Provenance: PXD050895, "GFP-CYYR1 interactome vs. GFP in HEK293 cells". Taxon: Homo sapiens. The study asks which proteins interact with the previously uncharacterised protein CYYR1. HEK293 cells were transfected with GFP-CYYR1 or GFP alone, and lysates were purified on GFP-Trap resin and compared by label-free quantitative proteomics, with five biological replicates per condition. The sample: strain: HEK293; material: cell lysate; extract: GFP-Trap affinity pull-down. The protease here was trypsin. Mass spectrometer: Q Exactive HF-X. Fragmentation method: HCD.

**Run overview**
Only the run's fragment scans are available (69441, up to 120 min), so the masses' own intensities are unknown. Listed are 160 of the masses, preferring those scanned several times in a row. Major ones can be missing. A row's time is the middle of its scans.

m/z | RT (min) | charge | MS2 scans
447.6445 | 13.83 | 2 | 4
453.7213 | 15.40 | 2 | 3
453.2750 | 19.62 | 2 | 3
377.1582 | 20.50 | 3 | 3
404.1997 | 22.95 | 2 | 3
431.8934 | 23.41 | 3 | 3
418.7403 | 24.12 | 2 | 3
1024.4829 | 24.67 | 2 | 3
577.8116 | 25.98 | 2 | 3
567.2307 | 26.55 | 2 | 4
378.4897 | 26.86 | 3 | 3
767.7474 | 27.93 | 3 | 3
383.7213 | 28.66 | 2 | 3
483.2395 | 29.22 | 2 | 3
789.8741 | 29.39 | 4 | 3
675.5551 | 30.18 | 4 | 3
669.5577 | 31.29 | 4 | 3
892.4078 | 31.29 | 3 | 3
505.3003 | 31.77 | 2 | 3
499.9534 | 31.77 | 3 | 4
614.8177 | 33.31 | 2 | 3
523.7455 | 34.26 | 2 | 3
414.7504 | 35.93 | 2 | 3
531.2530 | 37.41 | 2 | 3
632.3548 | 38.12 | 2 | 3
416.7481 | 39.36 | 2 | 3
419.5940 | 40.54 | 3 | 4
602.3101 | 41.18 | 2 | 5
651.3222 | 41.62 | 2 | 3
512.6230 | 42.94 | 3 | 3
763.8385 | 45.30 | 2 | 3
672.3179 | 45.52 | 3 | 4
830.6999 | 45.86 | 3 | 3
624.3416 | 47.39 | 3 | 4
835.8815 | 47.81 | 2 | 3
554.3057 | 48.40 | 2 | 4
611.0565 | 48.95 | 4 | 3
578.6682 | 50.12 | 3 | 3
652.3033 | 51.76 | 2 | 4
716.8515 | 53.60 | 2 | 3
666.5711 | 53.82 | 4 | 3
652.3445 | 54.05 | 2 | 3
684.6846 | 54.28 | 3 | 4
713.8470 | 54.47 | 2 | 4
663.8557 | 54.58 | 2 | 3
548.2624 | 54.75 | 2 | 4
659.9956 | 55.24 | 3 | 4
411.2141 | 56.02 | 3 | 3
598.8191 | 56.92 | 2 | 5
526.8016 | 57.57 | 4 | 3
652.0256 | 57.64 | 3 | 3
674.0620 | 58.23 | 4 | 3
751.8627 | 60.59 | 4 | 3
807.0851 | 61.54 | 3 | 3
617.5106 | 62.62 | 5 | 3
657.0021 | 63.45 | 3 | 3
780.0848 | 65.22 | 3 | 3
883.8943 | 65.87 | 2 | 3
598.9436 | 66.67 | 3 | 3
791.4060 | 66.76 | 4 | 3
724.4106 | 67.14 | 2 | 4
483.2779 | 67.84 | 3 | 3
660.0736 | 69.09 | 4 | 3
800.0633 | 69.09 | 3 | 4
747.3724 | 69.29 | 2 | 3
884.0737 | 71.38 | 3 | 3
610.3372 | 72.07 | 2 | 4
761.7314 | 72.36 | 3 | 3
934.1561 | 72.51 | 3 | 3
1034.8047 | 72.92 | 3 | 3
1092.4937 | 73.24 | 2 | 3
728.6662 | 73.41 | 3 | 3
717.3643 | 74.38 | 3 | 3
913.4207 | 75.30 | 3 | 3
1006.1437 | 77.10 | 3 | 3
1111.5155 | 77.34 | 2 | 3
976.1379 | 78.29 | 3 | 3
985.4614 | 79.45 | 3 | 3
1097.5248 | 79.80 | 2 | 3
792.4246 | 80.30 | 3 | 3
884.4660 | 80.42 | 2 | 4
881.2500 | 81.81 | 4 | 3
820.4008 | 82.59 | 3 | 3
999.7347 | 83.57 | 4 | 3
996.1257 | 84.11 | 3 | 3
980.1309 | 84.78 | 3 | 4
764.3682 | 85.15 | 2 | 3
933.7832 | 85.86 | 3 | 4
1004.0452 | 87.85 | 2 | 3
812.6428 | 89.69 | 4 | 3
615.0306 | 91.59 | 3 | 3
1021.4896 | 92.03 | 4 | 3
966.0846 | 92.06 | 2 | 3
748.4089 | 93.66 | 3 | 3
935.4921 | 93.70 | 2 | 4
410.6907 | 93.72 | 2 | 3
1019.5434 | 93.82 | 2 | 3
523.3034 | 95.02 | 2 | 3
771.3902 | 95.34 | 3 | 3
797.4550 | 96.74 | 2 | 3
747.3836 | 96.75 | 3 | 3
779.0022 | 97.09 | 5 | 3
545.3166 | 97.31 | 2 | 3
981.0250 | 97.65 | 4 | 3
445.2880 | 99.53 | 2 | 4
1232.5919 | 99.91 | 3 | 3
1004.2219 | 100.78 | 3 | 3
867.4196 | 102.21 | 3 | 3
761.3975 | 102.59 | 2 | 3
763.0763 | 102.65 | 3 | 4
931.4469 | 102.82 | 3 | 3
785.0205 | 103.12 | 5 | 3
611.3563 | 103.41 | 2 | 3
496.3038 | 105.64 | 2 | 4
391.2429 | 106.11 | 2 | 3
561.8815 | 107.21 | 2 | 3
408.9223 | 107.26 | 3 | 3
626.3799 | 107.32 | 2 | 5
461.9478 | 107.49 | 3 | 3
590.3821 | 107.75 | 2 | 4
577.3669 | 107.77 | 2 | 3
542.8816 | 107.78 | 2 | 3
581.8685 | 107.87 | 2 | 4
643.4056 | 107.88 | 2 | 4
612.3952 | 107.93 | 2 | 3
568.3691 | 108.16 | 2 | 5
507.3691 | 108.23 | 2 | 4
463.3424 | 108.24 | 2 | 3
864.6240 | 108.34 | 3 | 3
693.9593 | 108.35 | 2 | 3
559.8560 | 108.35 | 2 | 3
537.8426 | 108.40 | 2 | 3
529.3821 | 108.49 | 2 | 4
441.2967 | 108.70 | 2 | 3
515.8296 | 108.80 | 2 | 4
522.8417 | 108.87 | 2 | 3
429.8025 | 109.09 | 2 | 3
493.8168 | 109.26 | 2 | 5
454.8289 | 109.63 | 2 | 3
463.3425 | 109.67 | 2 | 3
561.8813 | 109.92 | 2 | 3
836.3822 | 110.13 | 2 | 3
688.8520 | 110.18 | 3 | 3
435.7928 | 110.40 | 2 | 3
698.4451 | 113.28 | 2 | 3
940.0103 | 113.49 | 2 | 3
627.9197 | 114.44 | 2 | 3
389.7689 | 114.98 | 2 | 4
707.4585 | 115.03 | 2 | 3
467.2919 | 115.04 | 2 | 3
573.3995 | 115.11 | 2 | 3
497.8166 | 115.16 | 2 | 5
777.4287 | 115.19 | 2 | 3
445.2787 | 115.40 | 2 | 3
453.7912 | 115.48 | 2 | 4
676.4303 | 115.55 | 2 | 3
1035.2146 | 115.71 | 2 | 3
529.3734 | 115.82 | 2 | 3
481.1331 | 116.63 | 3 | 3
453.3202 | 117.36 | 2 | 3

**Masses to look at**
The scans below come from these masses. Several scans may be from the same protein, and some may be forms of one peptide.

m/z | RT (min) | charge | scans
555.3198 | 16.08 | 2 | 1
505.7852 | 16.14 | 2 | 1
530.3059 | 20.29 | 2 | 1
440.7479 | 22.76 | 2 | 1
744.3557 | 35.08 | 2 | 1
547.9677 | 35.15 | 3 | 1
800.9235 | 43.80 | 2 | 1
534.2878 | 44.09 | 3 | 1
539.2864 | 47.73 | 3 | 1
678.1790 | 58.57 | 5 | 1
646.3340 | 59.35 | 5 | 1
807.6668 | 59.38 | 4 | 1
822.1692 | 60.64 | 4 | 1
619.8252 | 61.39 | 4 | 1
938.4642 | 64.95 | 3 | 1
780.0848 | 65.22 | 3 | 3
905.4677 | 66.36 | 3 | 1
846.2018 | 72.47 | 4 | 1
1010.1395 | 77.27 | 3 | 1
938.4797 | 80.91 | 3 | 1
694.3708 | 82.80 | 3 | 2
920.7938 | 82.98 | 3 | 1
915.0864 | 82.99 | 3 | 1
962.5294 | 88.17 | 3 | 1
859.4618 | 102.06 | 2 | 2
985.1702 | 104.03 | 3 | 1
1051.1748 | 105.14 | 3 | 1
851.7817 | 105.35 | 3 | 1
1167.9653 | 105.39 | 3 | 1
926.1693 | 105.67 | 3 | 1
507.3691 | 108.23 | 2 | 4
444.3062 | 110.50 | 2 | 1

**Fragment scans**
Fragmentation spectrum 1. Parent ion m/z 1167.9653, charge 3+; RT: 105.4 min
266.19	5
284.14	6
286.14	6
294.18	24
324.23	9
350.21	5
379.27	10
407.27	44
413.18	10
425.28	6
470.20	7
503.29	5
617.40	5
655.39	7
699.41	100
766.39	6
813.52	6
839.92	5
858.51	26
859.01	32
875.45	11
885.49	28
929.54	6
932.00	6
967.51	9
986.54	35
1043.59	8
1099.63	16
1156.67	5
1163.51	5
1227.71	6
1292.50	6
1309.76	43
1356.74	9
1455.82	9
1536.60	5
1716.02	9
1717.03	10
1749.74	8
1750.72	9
Sequences that fit:
  DGLILTSRGPGTSFEFALAIVEALNGKEVAAQVK (90%)
Source protein: Parkinson disease protein 7 (PARK7, Q99497)
Ions assigned:
286.14,b3
766.39,b15++
839.92,b16++
875.45,b17++
929.54,y9
932.00,b18++
967.51,b19++
1043.59,y10
1156.67,y11
1227.71,y12
1356.74,y13
1455.82,y14
Likely interfering peptide: STETVERDNMEEDNVEESEEEGPWEPPVLPILTWPVLQSR (4+), giving y4 503.29, y6 699.41, y7 885.49, y8 986.54, y9 1099.63, y11 1309.76, y15 1716.02

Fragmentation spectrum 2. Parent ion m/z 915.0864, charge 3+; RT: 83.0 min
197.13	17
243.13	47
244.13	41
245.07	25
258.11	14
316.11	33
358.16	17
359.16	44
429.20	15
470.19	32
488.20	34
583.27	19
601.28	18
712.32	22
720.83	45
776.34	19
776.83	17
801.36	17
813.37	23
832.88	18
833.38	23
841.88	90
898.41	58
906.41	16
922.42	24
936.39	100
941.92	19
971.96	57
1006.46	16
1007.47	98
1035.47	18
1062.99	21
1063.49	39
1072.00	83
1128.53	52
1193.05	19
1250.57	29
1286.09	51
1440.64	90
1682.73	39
Sequences that fit:
  TAADELEAFLGGGAPGGRHPGGGDYEEL (90%)
Source protein: Rab-like protein 6 (RABL6, Q3YEC7)
Ions assigned:
243.13,y2-H2O
244.13,b3
245.07,internal-DE
258.11,internal-AAD
316.11,internal-ADE
359.16,b4
429.20,internal-ADEL
470.19,b5-H2O
488.20,b5
583.27,b6-H2O
601.28,b6
712.32,b7-H2O
720.83,y14++
776.34,y16-NH3++
801.36,b8
813.37,y17++
832.88,y18-H2O++
833.38,y18-H2O++ M+1
841.88,y18++
898.41,y19++
936.39,y9
971.96,y20++
1007.47,y21++
1062.99,y22-H2O++
1063.49,y22-NH3++
1072.00,y22++
1128.53,y23++
1193.05,y24++
1250.57,y25++
1286.09,y26++
1440.64,y14
1682.73,y18

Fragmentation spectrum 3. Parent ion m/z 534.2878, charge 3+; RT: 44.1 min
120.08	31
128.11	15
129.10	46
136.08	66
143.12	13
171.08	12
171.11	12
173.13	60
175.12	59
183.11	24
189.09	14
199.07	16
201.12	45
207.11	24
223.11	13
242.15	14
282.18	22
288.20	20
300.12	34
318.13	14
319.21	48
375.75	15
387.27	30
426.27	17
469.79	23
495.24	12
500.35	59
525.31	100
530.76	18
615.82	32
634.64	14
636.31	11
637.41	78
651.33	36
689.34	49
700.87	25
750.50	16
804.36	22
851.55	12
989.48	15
Sequences that fit:
  VTVAGLAGKDPVQCSR (99%)
Source protein: Parkinson disease protein 7 (PARK7, Q99497)
Ions assigned:
173.13,a2
175.12,y1
183.11,b2-H2O
201.12,b2
242.15,internal-AGL
282.18,b3-H2O
495.24,y9++
530.76,y10++
615.82,y12++
651.33,y13++
689.34,y6
700.87,y14++
804.36,y7
989.48,y9

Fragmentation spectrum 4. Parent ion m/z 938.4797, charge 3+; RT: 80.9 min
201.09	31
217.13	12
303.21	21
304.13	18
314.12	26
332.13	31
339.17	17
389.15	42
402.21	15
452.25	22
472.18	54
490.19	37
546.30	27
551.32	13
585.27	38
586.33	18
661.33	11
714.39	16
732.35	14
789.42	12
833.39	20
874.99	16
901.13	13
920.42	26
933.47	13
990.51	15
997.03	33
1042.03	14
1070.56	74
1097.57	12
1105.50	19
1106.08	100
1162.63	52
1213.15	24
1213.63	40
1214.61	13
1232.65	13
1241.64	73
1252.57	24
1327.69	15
Sequences that fit:
  (ac)-ASMGTLAFDEYGRPFLIIKDQDRK (99%)
Source protein: T-complex protein 1 subunit epsilon (CCT5, P48643)
Ions assigned:
201.09,b2
303.21,y2
304.13,a3
314.12,b3-H2O
332.13,b3
389.15,b4
472.18,b5-H2O
490.19,b5
546.30,y4
585.27,b6-H2O
661.33,y5
789.42,y6
874.99,y14++
997.03,y16++
1070.56,y17++
1097.57,y18-NH3++
1106.08,y18++
1162.63,y19++
1213.15,y20++
1232.65,y21-H2O++

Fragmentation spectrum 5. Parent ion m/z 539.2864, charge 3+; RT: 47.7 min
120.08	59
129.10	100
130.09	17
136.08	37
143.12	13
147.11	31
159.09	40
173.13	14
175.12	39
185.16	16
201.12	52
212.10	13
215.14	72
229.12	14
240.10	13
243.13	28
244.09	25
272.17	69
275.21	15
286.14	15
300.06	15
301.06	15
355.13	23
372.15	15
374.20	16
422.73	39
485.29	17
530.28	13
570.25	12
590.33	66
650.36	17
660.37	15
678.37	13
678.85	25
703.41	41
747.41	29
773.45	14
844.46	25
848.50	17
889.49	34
Sequences that fit:
  LEQDQLWIGTKER (90%)
Source protein: Ubiquitin domain-containing protein UBFD1 (UBFD1, O14562)
Ions assigned:
159.09,imm W
175.12,y1
215.14,a2
243.13,b2
372.15,internal-QDQ
590.33,y5
678.85,y11-NH3++
703.41,y6
889.49,y7

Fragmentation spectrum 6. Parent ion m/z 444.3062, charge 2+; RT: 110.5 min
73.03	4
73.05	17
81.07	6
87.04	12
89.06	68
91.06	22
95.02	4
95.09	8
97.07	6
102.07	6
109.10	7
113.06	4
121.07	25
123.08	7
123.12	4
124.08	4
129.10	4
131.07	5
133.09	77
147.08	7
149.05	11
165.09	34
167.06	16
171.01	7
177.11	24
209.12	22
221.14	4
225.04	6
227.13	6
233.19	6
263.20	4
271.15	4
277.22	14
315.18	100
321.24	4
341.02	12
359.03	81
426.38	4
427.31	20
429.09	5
Sequences that fit: not identified

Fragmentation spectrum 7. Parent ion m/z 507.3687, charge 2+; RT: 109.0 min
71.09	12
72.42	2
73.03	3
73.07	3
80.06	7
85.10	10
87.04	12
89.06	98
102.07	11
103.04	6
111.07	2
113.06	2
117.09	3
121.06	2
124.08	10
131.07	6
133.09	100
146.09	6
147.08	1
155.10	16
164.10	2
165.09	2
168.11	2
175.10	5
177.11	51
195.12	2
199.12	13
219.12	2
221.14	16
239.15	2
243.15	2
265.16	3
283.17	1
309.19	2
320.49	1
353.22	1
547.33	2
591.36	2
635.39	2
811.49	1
Sequences that fit: no peptide assigned

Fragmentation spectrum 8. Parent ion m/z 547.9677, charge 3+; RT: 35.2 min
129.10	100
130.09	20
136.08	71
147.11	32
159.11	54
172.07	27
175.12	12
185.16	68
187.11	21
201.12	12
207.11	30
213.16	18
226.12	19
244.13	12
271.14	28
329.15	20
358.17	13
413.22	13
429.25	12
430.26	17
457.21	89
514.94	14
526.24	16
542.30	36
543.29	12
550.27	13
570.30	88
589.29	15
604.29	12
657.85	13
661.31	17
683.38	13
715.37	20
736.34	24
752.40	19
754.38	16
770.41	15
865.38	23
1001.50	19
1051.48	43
Sequences that fit:
  VLDKGKPEDVMPSVK (90%)
Source protein: Ubiquitin domain-containing protein UBFD1 (UBFD1, O14562)
Ions assigned:
129.10,y1-H2O
130.09,y1-NH3
147.11,y1
185.16,a2
213.16,b2
430.26,y4
514.94,y14+++
543.29,y5-H2O
657.85,y12++
715.37,y13++
1001.50,y9

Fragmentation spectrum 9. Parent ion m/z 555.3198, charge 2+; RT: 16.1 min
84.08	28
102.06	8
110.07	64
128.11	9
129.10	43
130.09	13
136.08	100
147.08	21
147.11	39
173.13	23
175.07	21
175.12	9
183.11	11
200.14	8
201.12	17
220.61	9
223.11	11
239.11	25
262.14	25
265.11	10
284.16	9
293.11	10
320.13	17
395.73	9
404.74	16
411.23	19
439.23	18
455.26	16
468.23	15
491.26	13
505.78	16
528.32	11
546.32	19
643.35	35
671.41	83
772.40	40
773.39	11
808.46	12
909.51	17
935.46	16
Sequences that fit:
  VTTHPLAKDK (99%)
Source protein: Parkinson disease protein 7 (PARK7, Q99497)
Ions assigned:
84.08,imm K-NH3
110.07,imm H
129.10,y1-H2O
130.09,y1-NH3
147.11,y1
173.13,a2
183.11,b2-H2O
200.14,internal-AK
201.12,b2
239.11,internal-TH
262.14,y2
284.16,b3-H2O
395.73,y7-H2O++
404.74,y7++
411.23,a4
439.23,b4
455.26,y8++
505.78,y9++
546.32,precursor-H2O++
671.41,y6
808.46,y7
909.51,y8

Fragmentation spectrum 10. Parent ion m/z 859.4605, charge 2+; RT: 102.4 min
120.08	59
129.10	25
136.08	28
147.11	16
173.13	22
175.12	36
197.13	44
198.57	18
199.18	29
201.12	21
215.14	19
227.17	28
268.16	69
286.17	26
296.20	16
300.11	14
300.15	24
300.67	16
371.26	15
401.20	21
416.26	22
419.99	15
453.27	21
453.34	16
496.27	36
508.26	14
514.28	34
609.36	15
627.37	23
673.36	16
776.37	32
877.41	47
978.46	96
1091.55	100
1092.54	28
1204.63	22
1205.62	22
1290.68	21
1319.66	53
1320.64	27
Sequences that fit:
  LTAIDILTTCAADIQR (99%)
Source protein: U5 small nuclear ribonucleoprotein 200 kDa helicase (SNRNP200, O75643)
Ions assigned:
175.12,y1
197.13,b2-H2O
199.18,internal-IL-CO
215.14,b2
227.17,internal-IL
268.16,b3-H2O
286.17,b3
300.15,internal-AID
401.20,internal-TAID
416.26,y3
496.27,b5-H2O
514.28,b5
609.36,b6-H2O
627.37,b6
673.36,y6
776.37,y7
877.41,y8
978.46,y9
1091.55,y10
1204.63,y11
1319.66,y12

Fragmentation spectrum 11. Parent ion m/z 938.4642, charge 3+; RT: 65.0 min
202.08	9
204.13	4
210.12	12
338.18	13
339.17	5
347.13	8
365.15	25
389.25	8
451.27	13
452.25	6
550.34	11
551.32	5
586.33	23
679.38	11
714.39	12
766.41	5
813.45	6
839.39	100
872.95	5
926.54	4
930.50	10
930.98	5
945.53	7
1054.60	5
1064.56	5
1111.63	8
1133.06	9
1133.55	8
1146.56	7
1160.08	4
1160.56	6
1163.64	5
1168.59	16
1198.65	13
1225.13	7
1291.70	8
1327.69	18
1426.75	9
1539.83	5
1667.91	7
Sequences that fit:
  NSYIAYIEDHSGNGTFVNTELVGKGK (90%)
Source protein: Serine/threonine-protein kinase Chk2 (CHEK2, O96017)
Ions assigned:
202.08,b2
204.13,y2
347.13,b3-H2O
365.15,b3
389.25,y4
872.95,y17++
945.53,y9
1133.06,y21++
1160.08,y22-NH3++
1168.59,y22++
1225.13,y23++

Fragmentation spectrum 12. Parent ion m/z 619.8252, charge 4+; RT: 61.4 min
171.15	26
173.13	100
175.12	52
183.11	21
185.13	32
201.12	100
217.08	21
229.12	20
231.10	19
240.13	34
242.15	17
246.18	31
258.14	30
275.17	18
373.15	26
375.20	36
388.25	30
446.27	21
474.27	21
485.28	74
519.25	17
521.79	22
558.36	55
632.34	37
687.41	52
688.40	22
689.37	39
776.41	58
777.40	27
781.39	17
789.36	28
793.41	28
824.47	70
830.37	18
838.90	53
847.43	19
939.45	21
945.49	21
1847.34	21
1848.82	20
Sequences that fit:
  VTEEKPYDKITQEDIEGILQK (99%)
Source protein: Pseudouridylate synthase TRUB1 (TRUB1, Q8WWH5)
Ions assigned:
173.13,a2
183.11,b2-H2O
201.12,b2
258.14,y2-NH3
275.17,y2
388.25,y3
558.36,y5
687.41,y6
777.40,b20+++
781.39,b13++
838.90,b14++
847.43,b7

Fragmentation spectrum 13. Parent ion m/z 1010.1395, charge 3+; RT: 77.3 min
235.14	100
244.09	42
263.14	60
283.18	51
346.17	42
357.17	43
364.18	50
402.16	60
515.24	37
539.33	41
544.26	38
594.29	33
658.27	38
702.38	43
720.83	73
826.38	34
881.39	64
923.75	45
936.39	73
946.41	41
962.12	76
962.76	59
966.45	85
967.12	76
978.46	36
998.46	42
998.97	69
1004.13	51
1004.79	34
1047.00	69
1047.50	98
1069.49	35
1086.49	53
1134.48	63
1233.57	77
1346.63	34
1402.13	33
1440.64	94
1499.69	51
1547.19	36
Relative to scan 2, this peptide measures about 285.16 Da heavier. The peaks in common include that scan's y9, y14 and y14++.
Sequences that fit:
  ERTAADELEAFLGGGAPGGRHPGGGDYEEL (60%)
Source protein: Rab-like protein 6 (RABL6, Q3YEC7), if the peptide is right
Ions assigned:
720.83,y14++
936.39,y9
967.12,y29+++
1004.13,precursor-H2O+++
1047.00,b21++
1047.50,b21++ M+1
1086.49,b10
1233.57,b11
1440.64,y14

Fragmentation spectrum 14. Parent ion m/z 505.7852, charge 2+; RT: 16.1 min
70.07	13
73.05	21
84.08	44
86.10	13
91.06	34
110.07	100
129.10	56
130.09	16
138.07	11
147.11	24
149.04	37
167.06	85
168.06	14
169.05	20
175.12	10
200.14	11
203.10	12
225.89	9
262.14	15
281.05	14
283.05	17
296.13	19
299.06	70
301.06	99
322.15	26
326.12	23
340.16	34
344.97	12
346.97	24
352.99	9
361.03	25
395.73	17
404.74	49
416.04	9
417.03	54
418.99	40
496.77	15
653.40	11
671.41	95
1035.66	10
Relative to scan 9, the neutral mass is about 99.07 Da lighter. Recurring here: that scan's y1, y2, y6 and y7++. Shifted by that mass: that scan's b4 to 340.16 (b3 here).
Sequences that fit:
  TTHPLAKDK (98%)
Source protein: Parkinson disease protein 7 (PARK7, Q99497)
Ions assigned:
70.07,imm P
84.08,imm K-NH3
86.10,imm L/I
110.07,imm H
129.10,y1-H2O
130.09,y1-NH3
147.11,y1
203.10,b2
262.14,y2
322.15,b3-H2O
340.16,b3
395.73,y7-H2O++
404.74,y7++
496.77,precursor-H2O++
653.40,y6-H2O
671.41,y6

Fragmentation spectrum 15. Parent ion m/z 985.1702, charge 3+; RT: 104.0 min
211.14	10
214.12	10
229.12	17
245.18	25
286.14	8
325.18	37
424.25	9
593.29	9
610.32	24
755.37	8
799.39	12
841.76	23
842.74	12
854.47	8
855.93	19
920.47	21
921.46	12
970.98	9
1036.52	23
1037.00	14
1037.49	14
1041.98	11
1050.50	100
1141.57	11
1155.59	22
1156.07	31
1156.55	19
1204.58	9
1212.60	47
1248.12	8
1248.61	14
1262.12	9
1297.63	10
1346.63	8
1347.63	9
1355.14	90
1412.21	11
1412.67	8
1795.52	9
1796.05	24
Sequences that fit:
  RTLRDIETFYNTSIEEMPLNVADLI (90%)
Source protein: Eukaryotic initiation factor 4A-I (EIF4A1, P60842)
Ions assigned:
211.14,internal-PL
214.12,internal-NV
229.12,internal-DI
245.18,y2
286.14,internal-VAD
325.18,internal-PLN
424.25,internal-PLNV
610.32,internal-PLNVAD
855.93,b14++
920.47,b15++
1041.98,b17-NH3++
1050.50,b17++
1155.59,b19++
1212.60,b20++
1262.12,b21++
1297.63,b22++
1346.63,b23-NH3++
1355.14,b23++

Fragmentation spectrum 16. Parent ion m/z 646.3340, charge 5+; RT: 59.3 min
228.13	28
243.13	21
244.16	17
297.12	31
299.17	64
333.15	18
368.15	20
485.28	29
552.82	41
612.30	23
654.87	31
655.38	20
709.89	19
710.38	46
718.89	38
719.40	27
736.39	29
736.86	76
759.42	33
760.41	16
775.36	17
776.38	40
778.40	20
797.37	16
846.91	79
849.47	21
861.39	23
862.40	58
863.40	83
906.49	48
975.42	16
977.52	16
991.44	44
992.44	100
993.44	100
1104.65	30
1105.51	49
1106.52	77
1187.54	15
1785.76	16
Sequences that fit:
  VGAVDADKHHSLGGQYGVQGFPTIKIFGSNK (60%)
Source protein: Protein disulfide-isomerase A6 (PDIA6, Q15084), if the peptide is right
Ions assigned:
228.13,b3
333.15,internal-QGF
552.82,y10++
654.87,y12++
709.89,y13-H2O++
710.38,y13-NH3++
718.89,y13++
736.86,b15++
759.42,y14-H2O++
846.91,b17++
1104.65,y10

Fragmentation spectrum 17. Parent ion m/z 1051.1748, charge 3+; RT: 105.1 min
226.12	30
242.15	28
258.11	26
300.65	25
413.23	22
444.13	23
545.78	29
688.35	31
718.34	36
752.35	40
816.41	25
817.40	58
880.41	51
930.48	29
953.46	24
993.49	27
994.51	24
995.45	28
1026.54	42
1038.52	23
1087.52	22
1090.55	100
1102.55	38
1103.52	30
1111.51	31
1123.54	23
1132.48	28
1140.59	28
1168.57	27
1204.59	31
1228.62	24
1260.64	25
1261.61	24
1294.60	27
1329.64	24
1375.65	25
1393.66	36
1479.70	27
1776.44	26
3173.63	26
Sequences that fit:
  AFADALEVIPMALSENSGMNPIQTM(ox)TEVR (90%)
Source protein: T-complex protein 1 subunit epsilon (CCT5, P48643)
Ions assigned:
242.15,internal-IQ
258.11,internal-ADA
545.78,y9++
718.34,b7
752.35,y6
817.40,b8
880.41,y7
930.48,b9
993.49,y8
1090.55,y9
1111.51,y20++
1140.59,y10-CH4SO
1204.59,y10
1329.64,y24-H2O++
1479.70,y13

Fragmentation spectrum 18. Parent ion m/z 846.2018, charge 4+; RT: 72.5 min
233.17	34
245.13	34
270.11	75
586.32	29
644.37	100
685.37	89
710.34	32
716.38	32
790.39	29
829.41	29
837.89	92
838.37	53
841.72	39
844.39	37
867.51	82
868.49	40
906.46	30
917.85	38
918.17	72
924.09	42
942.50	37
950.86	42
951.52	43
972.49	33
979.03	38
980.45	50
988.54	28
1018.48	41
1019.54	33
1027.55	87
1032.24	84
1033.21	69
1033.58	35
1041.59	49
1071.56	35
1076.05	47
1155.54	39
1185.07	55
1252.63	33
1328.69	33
Sequences that fit:
  GTEPFVTGVRGQVPPLVTTNFLVKDQGNASPR (90%)
Source protein: Protein transport protein Sec24C (SEC24C, P53992)
Ions assigned:
270.11,b3-H2O
685.37,y19+++
844.39,y8
917.85,y26+++
918.17,y26+++ M+1
950.86,y27+++
972.49,y9
979.03,y18++
1027.55,y19++
1032.24,y29+++
1071.56,y10
1328.69,b13

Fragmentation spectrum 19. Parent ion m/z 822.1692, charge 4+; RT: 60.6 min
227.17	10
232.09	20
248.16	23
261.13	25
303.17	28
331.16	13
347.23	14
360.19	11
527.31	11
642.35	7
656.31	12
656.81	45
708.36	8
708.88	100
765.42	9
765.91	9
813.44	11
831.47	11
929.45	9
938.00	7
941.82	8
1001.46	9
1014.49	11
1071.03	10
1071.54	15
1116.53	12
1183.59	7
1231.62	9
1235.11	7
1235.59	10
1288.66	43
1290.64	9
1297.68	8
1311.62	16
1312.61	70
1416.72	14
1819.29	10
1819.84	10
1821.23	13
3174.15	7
Sequences that fit:
  IM(ox)VVGSTINDVLAVNTPKDAAQQDAKAEENK (60%)
Source protein: Ubiquitin domain-containing protein UBFD1 (UBFD1, O14562), if the peptide is right
Ions assigned:
261.13,b2
360.19,b3
929.45,y17++
1014.49,y19++
1071.03,y20++
1071.54,y20++ M+1
1235.11,y23++

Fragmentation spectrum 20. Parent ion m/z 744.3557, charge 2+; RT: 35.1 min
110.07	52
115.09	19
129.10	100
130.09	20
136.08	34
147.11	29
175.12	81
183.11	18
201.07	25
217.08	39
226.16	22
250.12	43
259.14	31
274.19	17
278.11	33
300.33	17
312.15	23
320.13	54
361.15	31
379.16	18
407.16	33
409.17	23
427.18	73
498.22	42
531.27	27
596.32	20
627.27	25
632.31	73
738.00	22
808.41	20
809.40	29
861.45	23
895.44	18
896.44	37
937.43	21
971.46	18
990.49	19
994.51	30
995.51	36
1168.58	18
Sequences that fit:
  (pyro)-QVTDAETKPKSPCT (99%)
Source protein: Mitotic checkpoint protein BUB3 (BUB3, O43684)
Ions assigned:
183.11,a2
312.15,b3
320.13,y3
407.16,y4
409.17,b4-H2O
427.18,b4
498.22,b5
531.27,y10++
627.27,b6
632.31,y6
861.45,y8
990.49,y9
1168.58,b11

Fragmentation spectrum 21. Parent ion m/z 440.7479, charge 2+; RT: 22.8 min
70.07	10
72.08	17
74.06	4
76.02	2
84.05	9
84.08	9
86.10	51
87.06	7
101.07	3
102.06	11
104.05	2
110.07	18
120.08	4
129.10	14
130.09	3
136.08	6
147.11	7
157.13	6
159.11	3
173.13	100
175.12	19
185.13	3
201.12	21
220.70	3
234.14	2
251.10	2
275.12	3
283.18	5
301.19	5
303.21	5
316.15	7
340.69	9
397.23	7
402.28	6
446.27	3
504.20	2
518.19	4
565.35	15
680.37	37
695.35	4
Sequences that fit:
  SLDYVKR (99%)
Source protein: LanC-like protein 2 (LANCL2, Q9NS86)
Ions assigned:
72.08,imm V
84.08,imm K-NH3
86.10,imm L/I
136.08,imm Y
173.13,a2
175.12,y1
201.12,b2
283.18,y4++
303.21,y2
316.15,b3
340.69,y5++
397.23,y6++
402.28,y3
565.35,y4
680.37,y5

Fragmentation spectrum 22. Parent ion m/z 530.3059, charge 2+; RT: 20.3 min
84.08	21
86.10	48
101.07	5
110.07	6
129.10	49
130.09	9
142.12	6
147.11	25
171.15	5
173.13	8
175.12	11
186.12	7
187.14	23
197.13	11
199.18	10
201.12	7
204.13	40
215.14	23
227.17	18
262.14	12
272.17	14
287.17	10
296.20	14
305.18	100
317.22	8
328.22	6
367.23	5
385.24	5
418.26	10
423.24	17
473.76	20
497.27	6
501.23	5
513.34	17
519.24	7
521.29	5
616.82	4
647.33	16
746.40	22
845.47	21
Sequences that fit:
  LTVVKQEDK (99%)
Source protein: Protein transport protein Sec24C (SEC24C, P53992)
Ions assigned:
84.08,imm K-NH3
86.10,imm L/I
101.07,imm Q
129.10,y1-H2O
130.09,y1-NH3
147.11,y1
173.13,internal-TV-CO
187.14,a2
197.13,b2-H2O
201.12,internal-TV
215.14,b2
262.14,y2
296.20,b3-H2O
423.24,y7++
473.76,y8++
501.23,y4-H2O
519.24,y4
521.29,precursor-H2O++
647.33,y5
746.40,y6
845.47,y7

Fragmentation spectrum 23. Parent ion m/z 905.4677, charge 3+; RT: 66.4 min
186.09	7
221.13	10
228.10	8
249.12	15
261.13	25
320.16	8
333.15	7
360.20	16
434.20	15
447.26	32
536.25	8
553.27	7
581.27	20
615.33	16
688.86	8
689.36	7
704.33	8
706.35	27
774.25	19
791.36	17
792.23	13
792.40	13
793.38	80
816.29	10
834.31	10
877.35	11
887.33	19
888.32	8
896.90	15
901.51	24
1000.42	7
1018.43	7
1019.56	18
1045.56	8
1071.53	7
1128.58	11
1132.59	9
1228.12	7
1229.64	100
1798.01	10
Sequences that fit:
  IM(ox)VVGSTINDVLAVNTPKDAAQQDAK (60%)
Source protein: Ubiquitin domain-containing protein UBFD1 (UBFD1, O14562), if the peptide is right
Ions assigned:
261.13,b2
360.20,b3
1071.53,y10
1128.58,y22++

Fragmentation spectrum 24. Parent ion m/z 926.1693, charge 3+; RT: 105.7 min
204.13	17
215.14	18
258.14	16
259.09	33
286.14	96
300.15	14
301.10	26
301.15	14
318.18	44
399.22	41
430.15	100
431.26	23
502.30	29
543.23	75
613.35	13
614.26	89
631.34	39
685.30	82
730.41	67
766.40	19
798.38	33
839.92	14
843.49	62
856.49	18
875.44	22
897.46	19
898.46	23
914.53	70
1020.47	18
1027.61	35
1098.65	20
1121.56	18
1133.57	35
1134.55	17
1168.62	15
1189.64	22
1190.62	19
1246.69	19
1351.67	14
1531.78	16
Against scan 1, the neutral mass is about 725.39 Da lighter. Shared peaks include that scan's b3, b15++, b16++ and b17++. Shifted by that mass: scan 1's y13 to 631.34 (y6 here).
Sequences that fit:
  DGLILTSRGPGTSFEFALAIVEALNGK (99%)
Source protein: Parkinson disease protein 7 (PARK7, Q99497)
Ions assigned:
204.13,y2
215.14,internal-LT
258.14,a3
286.14,b3
300.15,internal-VEA
301.15,y3-NH3
318.18,y3
399.22,b4
431.26,y4
502.30,y5
613.35,b6
631.34,y6
730.41,y7
766.40,b15++
839.92,b16++
843.49,y8
856.49,b8
875.44,b17++
914.53,y9
1027.61,y10
1098.65,y11
1168.62,b12
1189.64,y23++
1531.78,b15

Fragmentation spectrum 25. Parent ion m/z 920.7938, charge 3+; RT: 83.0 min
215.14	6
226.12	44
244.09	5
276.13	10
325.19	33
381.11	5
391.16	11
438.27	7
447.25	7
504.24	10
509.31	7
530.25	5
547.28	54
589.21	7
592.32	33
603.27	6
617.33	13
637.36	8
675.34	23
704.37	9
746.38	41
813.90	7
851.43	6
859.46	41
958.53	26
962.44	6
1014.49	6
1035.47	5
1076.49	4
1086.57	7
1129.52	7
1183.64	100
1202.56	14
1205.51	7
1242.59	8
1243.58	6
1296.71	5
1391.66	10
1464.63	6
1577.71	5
Sequences that fit:
  FQDLLSEENESTALPQVLAQPSTSR (99%)
Source protein: Serine/threonine-protein kinase Chk2 (CHEK2, O96017)
Ions assigned:
226.12,internal-PQ
244.09,internal-QD
276.13,b2
325.19,internal-PQV
391.16,b3
438.27,internal-LPQV
504.24,b4
509.31,internal-PQVLA
530.25,y5-NH3
547.28,y5
592.32,y11++
617.33,b5
637.36,internal-PQVLAQ
675.34,y6
704.37,b6
746.38,y7
859.46,y8
958.53,y9
962.44,b8
1076.49,b9
1086.57,y10
1183.64,y11
1205.51,b10
1296.71,y12
1464.63,b13
1577.71,b14

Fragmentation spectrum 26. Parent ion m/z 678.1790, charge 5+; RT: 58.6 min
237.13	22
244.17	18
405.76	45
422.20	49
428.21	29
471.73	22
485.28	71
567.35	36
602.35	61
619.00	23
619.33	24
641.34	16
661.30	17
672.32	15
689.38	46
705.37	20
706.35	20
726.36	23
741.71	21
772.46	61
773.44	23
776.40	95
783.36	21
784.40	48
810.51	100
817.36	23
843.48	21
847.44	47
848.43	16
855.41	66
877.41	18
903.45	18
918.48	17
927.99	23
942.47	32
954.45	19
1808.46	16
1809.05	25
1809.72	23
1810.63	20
Sequences that fit:
  KGYEEVHVPALKPKPFGSEEQLLPVEKLPK (60%)
Source protein: U5 small nuclear ribonucleoprotein 200 kDa helicase (SNRNP200, O75643), if the peptide is right
Ions assigned:
244.17,y2
405.76,y7++
422.20,b7++
471.73,b8++
567.35,internal-PVEKL
706.35,b6
741.71,b20+++
784.40,b21+++
810.51,y7
942.47,b8

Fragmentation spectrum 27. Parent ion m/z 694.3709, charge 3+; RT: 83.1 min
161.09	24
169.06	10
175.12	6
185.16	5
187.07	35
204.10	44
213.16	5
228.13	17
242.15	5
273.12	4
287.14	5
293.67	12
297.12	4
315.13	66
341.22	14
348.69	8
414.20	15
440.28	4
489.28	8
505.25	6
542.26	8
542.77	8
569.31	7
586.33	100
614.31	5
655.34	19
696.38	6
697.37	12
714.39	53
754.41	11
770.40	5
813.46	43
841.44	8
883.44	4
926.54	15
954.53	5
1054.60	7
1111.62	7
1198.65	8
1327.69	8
Sequences that fit:
  LDPTVLDAGELANRTGSVPR (60%)
Source protein: Chondroitin sulfate proteoglycan 4 (CSPG4, Q6UVK1), if the peptide is right
Ions assigned:
175.12,y1
655.34,y13-H2O++
754.41,b7
1327.69,y13

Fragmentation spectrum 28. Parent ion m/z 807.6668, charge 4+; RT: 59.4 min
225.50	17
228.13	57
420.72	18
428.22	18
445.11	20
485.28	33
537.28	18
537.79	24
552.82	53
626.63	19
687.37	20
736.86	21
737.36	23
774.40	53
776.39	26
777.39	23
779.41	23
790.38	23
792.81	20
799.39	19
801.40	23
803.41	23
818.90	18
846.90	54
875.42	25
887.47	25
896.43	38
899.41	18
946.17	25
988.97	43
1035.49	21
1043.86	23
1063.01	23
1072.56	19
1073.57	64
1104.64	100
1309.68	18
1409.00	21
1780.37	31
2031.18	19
Sequences that fit:
  VGAVDADKHHSLGGQYGVQGFPTIKIFGSNK (60%)
Source protein: Protein disulfide-isomerase A6 (PDIA6, Q15084), if the peptide is right
Ions assigned:
228.13,b3
552.82,y10++
736.86,b15++
737.36,b15++ M+1
803.41,precursor-NH3++++
846.90,b17++
875.42,b9-H2O
896.43,b18++
988.97,b20++
1104.64,y10

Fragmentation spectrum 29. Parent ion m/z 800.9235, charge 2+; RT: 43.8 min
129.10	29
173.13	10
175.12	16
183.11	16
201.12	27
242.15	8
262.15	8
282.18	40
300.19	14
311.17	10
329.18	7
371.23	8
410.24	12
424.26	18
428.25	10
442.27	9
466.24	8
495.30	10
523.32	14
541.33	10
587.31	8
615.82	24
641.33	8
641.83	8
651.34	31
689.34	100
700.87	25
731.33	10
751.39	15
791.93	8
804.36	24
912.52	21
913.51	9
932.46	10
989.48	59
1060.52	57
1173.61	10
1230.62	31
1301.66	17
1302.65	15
The same neutral mass as scan 3, in a different charge state and at about the same time. The peaks in common include that scan's b2, y1, y6, y7, y9, y12++, y13++ and y14++.
Sequences that fit:
  VTVAGLAGKDPVQCSR (99%)
Source protein: Parkinson disease protein 7 (PARK7, Q99497)
Ions assigned:
173.13,a2
175.12,y1
183.11,b2-H2O
201.12,b2
242.15,internal-AGL
262.15,y2
282.18,b3-H2O
300.19,b3
329.18,internal-TVAG
371.23,b4
410.24,b5-H2O
428.25,b5
523.32,b6-H2O
541.33,b6
587.31,y11++
615.82,y12++
651.34,y13++
689.34,y6
700.87,y14++
751.39,y15++
791.93,precursor-H2O++
804.36,y7
912.52,b10
932.46,y8
989.48,y9
1060.52,y10
1173.61,y11
1230.62,y12
1301.66,y13

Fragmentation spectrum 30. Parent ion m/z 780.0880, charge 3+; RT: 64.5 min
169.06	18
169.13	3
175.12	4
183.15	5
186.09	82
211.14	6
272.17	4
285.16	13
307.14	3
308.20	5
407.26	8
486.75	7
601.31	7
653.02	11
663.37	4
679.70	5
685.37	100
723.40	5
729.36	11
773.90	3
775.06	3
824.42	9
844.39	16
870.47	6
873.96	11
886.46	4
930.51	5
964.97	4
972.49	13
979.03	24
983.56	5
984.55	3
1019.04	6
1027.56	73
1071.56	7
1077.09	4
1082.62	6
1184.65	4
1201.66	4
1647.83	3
Compared with scan 18, the neutral mass is about 1043.54 Da lighter. Recurring here: that scan's y8, y9, y10, y18++, y19++ and y19+++. Shifted by that mass: that scan's b13 to 285.16 (b3 here).
Sequences that fit:
  GQVPPLVTTNFLVKDQGNASPR (99%)
Source protein: Protein transport protein Sec24C (SEC24C, P53992)
Ions assigned:
169.06,b2-NH3
175.12,y1
183.15,internal-PL-CO
186.09,b2
211.14,internal-PL
272.17,y2
285.16,b3
308.20,internal-PPL
407.26,internal-VPPL
486.75,y9++
601.31,y6
685.37,y19+++
729.36,y7
773.90,y14++
824.42,y15++
844.39,y8
873.96,y16++
930.51,y17++
972.49,y9
979.03,y18++
1019.04,y19-NH3++
1027.56,y19++
1071.56,y10
1077.09,y20++
1184.65,y11
1647.83,y15

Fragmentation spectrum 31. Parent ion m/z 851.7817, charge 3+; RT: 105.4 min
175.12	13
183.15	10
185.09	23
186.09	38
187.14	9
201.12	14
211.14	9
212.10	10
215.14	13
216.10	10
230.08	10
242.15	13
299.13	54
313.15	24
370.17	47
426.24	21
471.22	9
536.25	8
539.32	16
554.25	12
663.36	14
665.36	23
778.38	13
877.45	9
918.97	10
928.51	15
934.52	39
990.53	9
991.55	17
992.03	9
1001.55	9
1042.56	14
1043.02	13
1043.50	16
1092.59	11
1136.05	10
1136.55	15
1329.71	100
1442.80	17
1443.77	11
Sequences that fit:
  (ac)-AANATTNPSQLLPLELVDKCIGSR (99%)
Source protein: U6 snRNA-associated Sm-like protein LSm5 (LSM5, Q9Y4Y9)
Ions assigned:
175.12,y1
183.15,internal-LP-CO
185.09,b2
186.09,internal-AN
211.14,internal-LP
212.10,internal-NP
216.10,internal-TN
242.15,internal-QL
299.13,b3
313.15,internal-TNP
370.17,b4
426.24,internal-PSQL
471.22,b5
539.32,internal-PSQLL
554.25,b6-H2O
663.36,y6
665.36,y12++
778.38,y7
877.45,y8
934.52,y17++
990.53,y9
991.55,y18++
1092.59,y20++
1329.71,y12
1442.80,y13

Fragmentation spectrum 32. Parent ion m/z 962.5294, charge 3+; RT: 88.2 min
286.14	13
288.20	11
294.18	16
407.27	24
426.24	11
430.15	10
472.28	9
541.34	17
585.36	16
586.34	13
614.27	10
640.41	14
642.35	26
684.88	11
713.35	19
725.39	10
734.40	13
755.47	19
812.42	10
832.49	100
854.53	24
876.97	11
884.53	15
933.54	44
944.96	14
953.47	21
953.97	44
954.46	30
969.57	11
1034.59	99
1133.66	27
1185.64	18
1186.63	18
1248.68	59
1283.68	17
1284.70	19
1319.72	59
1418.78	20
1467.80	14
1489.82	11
Sequences that fit:
  TLKELGLVDGQELAVADVTTPQTVLFK (99%)
Source protein: NEDD8-activating enzyme E1 catalytic subunit (UBA3, Q8TBC4)
Ions assigned:
286.14,internal-VAD
294.18,y2
407.27,y3
426.24,internal-PQTV
430.15,internal-DGQE
472.28,b4
585.36,b5
642.35,b12++
725.39,b14-H2O++
734.40,b14++
755.47,b7
832.49,y7
854.53,b8
876.97,b17++
933.54,y8
969.57,b9
1034.59,y9
1133.66,y10
1248.68,y11
1283.68,b12
1319.72,y12
1418.78,y13
1467.80,b14
1489.82,y14

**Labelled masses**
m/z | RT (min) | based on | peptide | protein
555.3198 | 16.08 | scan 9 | VTTHPLAKDK | PARK7
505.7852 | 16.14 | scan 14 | TTHPLAKDK | PARK7
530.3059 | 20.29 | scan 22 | LTVVKQEDK | SEC24C
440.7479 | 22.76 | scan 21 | SLDYVKR | LANCL2
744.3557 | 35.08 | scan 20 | (pyro)-QVTDAETKPKSPCT | BUB3
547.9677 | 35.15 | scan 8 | VLDKGKPEDVMPSVK | UBFD1
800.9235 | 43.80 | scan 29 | VTVAGLAGKDPVQCSR | PARK7
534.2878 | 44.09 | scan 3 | VTVAGLAGKDPVQCSR | PARK7
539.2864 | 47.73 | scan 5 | LEQDQLWIGTKER | UBFD1
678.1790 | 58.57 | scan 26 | KGYEEVHVPALKPKPFGSEEQLLPVEKLPK (uncertain) | SNRNP200, if the peptide is right
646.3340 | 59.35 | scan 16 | VGAVDADKHHSLGGQYGVQGFPTIKIFGSNK (uncertain) | PDIA6, if the peptide is right
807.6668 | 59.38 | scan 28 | VGAVDADKHHSLGGQYGVQGFPTIKIFGSNK (uncertain) | PDIA6, if the peptide is right
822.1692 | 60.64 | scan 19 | IM(ox)VVGSTINDVLAVNTPKDAAQQDAKAEENK (uncertain) | UBFD1, if the peptide is right
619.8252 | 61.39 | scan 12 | VTEEKPYDKITQEDIEGILQK | TRUB1
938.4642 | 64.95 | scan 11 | NSYIAYIEDHSGNGTFVNTELVGKGK | CHEK2
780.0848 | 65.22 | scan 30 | GQVPPLVTTNFLVKDQGNASPR | SEC24C
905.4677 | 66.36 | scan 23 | IM(ox)VVGSTINDVLAVNTPKDAAQQDAK (uncertain) | UBFD1, if the peptide is right
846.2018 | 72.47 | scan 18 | GTEPFVTGVRGQVPPLVTTNFLVKDQGNASPR | SEC24C
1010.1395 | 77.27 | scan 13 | ERTAADELEAFLGGGAPGGRHPGGGDYEEL (uncertain) | RABL6, if the peptide is right
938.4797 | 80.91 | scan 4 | (ac)-ASMGTLAFDEYGRPFLIIKDQDRK | CCT5
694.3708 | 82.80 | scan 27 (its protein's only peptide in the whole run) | LDPTVLDAGELANRTGSVPR (uncertain) | CSPG4, if the peptide is right (rests on one peptide)
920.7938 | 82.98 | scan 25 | FQDLLSEENESTALPQVLAQPSTSR | CHEK2
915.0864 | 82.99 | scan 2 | TAADELEAFLGGGAPGGRHPGGGDYEEL | RABL6
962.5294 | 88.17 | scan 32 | TLKELGLVDGQELAVADVTTPQTVLFK | UBA3
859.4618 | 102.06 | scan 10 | LTAIDILTTCAADIQR | SNRNP200
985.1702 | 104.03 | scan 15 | RTLRDIETFYNTSIEEMPLNVADLI | EIF4A1
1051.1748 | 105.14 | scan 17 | AFADALEVIPMALSENSGMNPIQTM(ox)TEVR | CCT5
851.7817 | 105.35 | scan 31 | (ac)-AANATTNPSQLLPLELVDKCIGSR | LSM5
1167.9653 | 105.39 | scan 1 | DGLILTSRGPGTSFEFALAIVEALNGKEVAAQVK | PARK7
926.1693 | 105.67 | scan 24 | DGLILTSRGPGTSFEFALAIVEALNGK | PARK7
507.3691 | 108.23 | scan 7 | likely an ethoxylated polymer, in a series 44.026 Da apart in neutral mass | -
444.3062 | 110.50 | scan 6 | unknown | -

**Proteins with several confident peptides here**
- Scans 1, 3, 9, 14, 24 and 29: 5 peptides of Parkinson disease protein 7 (PARK7, Q99497). These scans cover residues 33-48, 123-132 and 149-182 of its 189 residues.
- Scans 4 and 17: 2 peptides of T-complex protein 1 subunit epsilon (CCT5, P48643). These scans cover residues 2-25 and 450-478 of its 541 residues.
- Scans 5 and 8: 2 peptides of Ubiquitin domain-containing protein UBFD1 (UBFD1, O14562). These scans cover residues 193-207 and 235-247 of its 309 residues. Scans 19 and 23 may belong here too.
- Scans 11 and 25: 2 peptides of Serine/threonine-protein kinase Chk2 (CHEK2, O96017). These scans cover residues 154-179 and 495-519 of its 543 residues.
- Scans 18, 22 and 30: 3 peptides of Protein transport protein Sec24C (SEC24C, P53992). These scans cover residues 341-372 and 1049-1057 of its 1094 residues.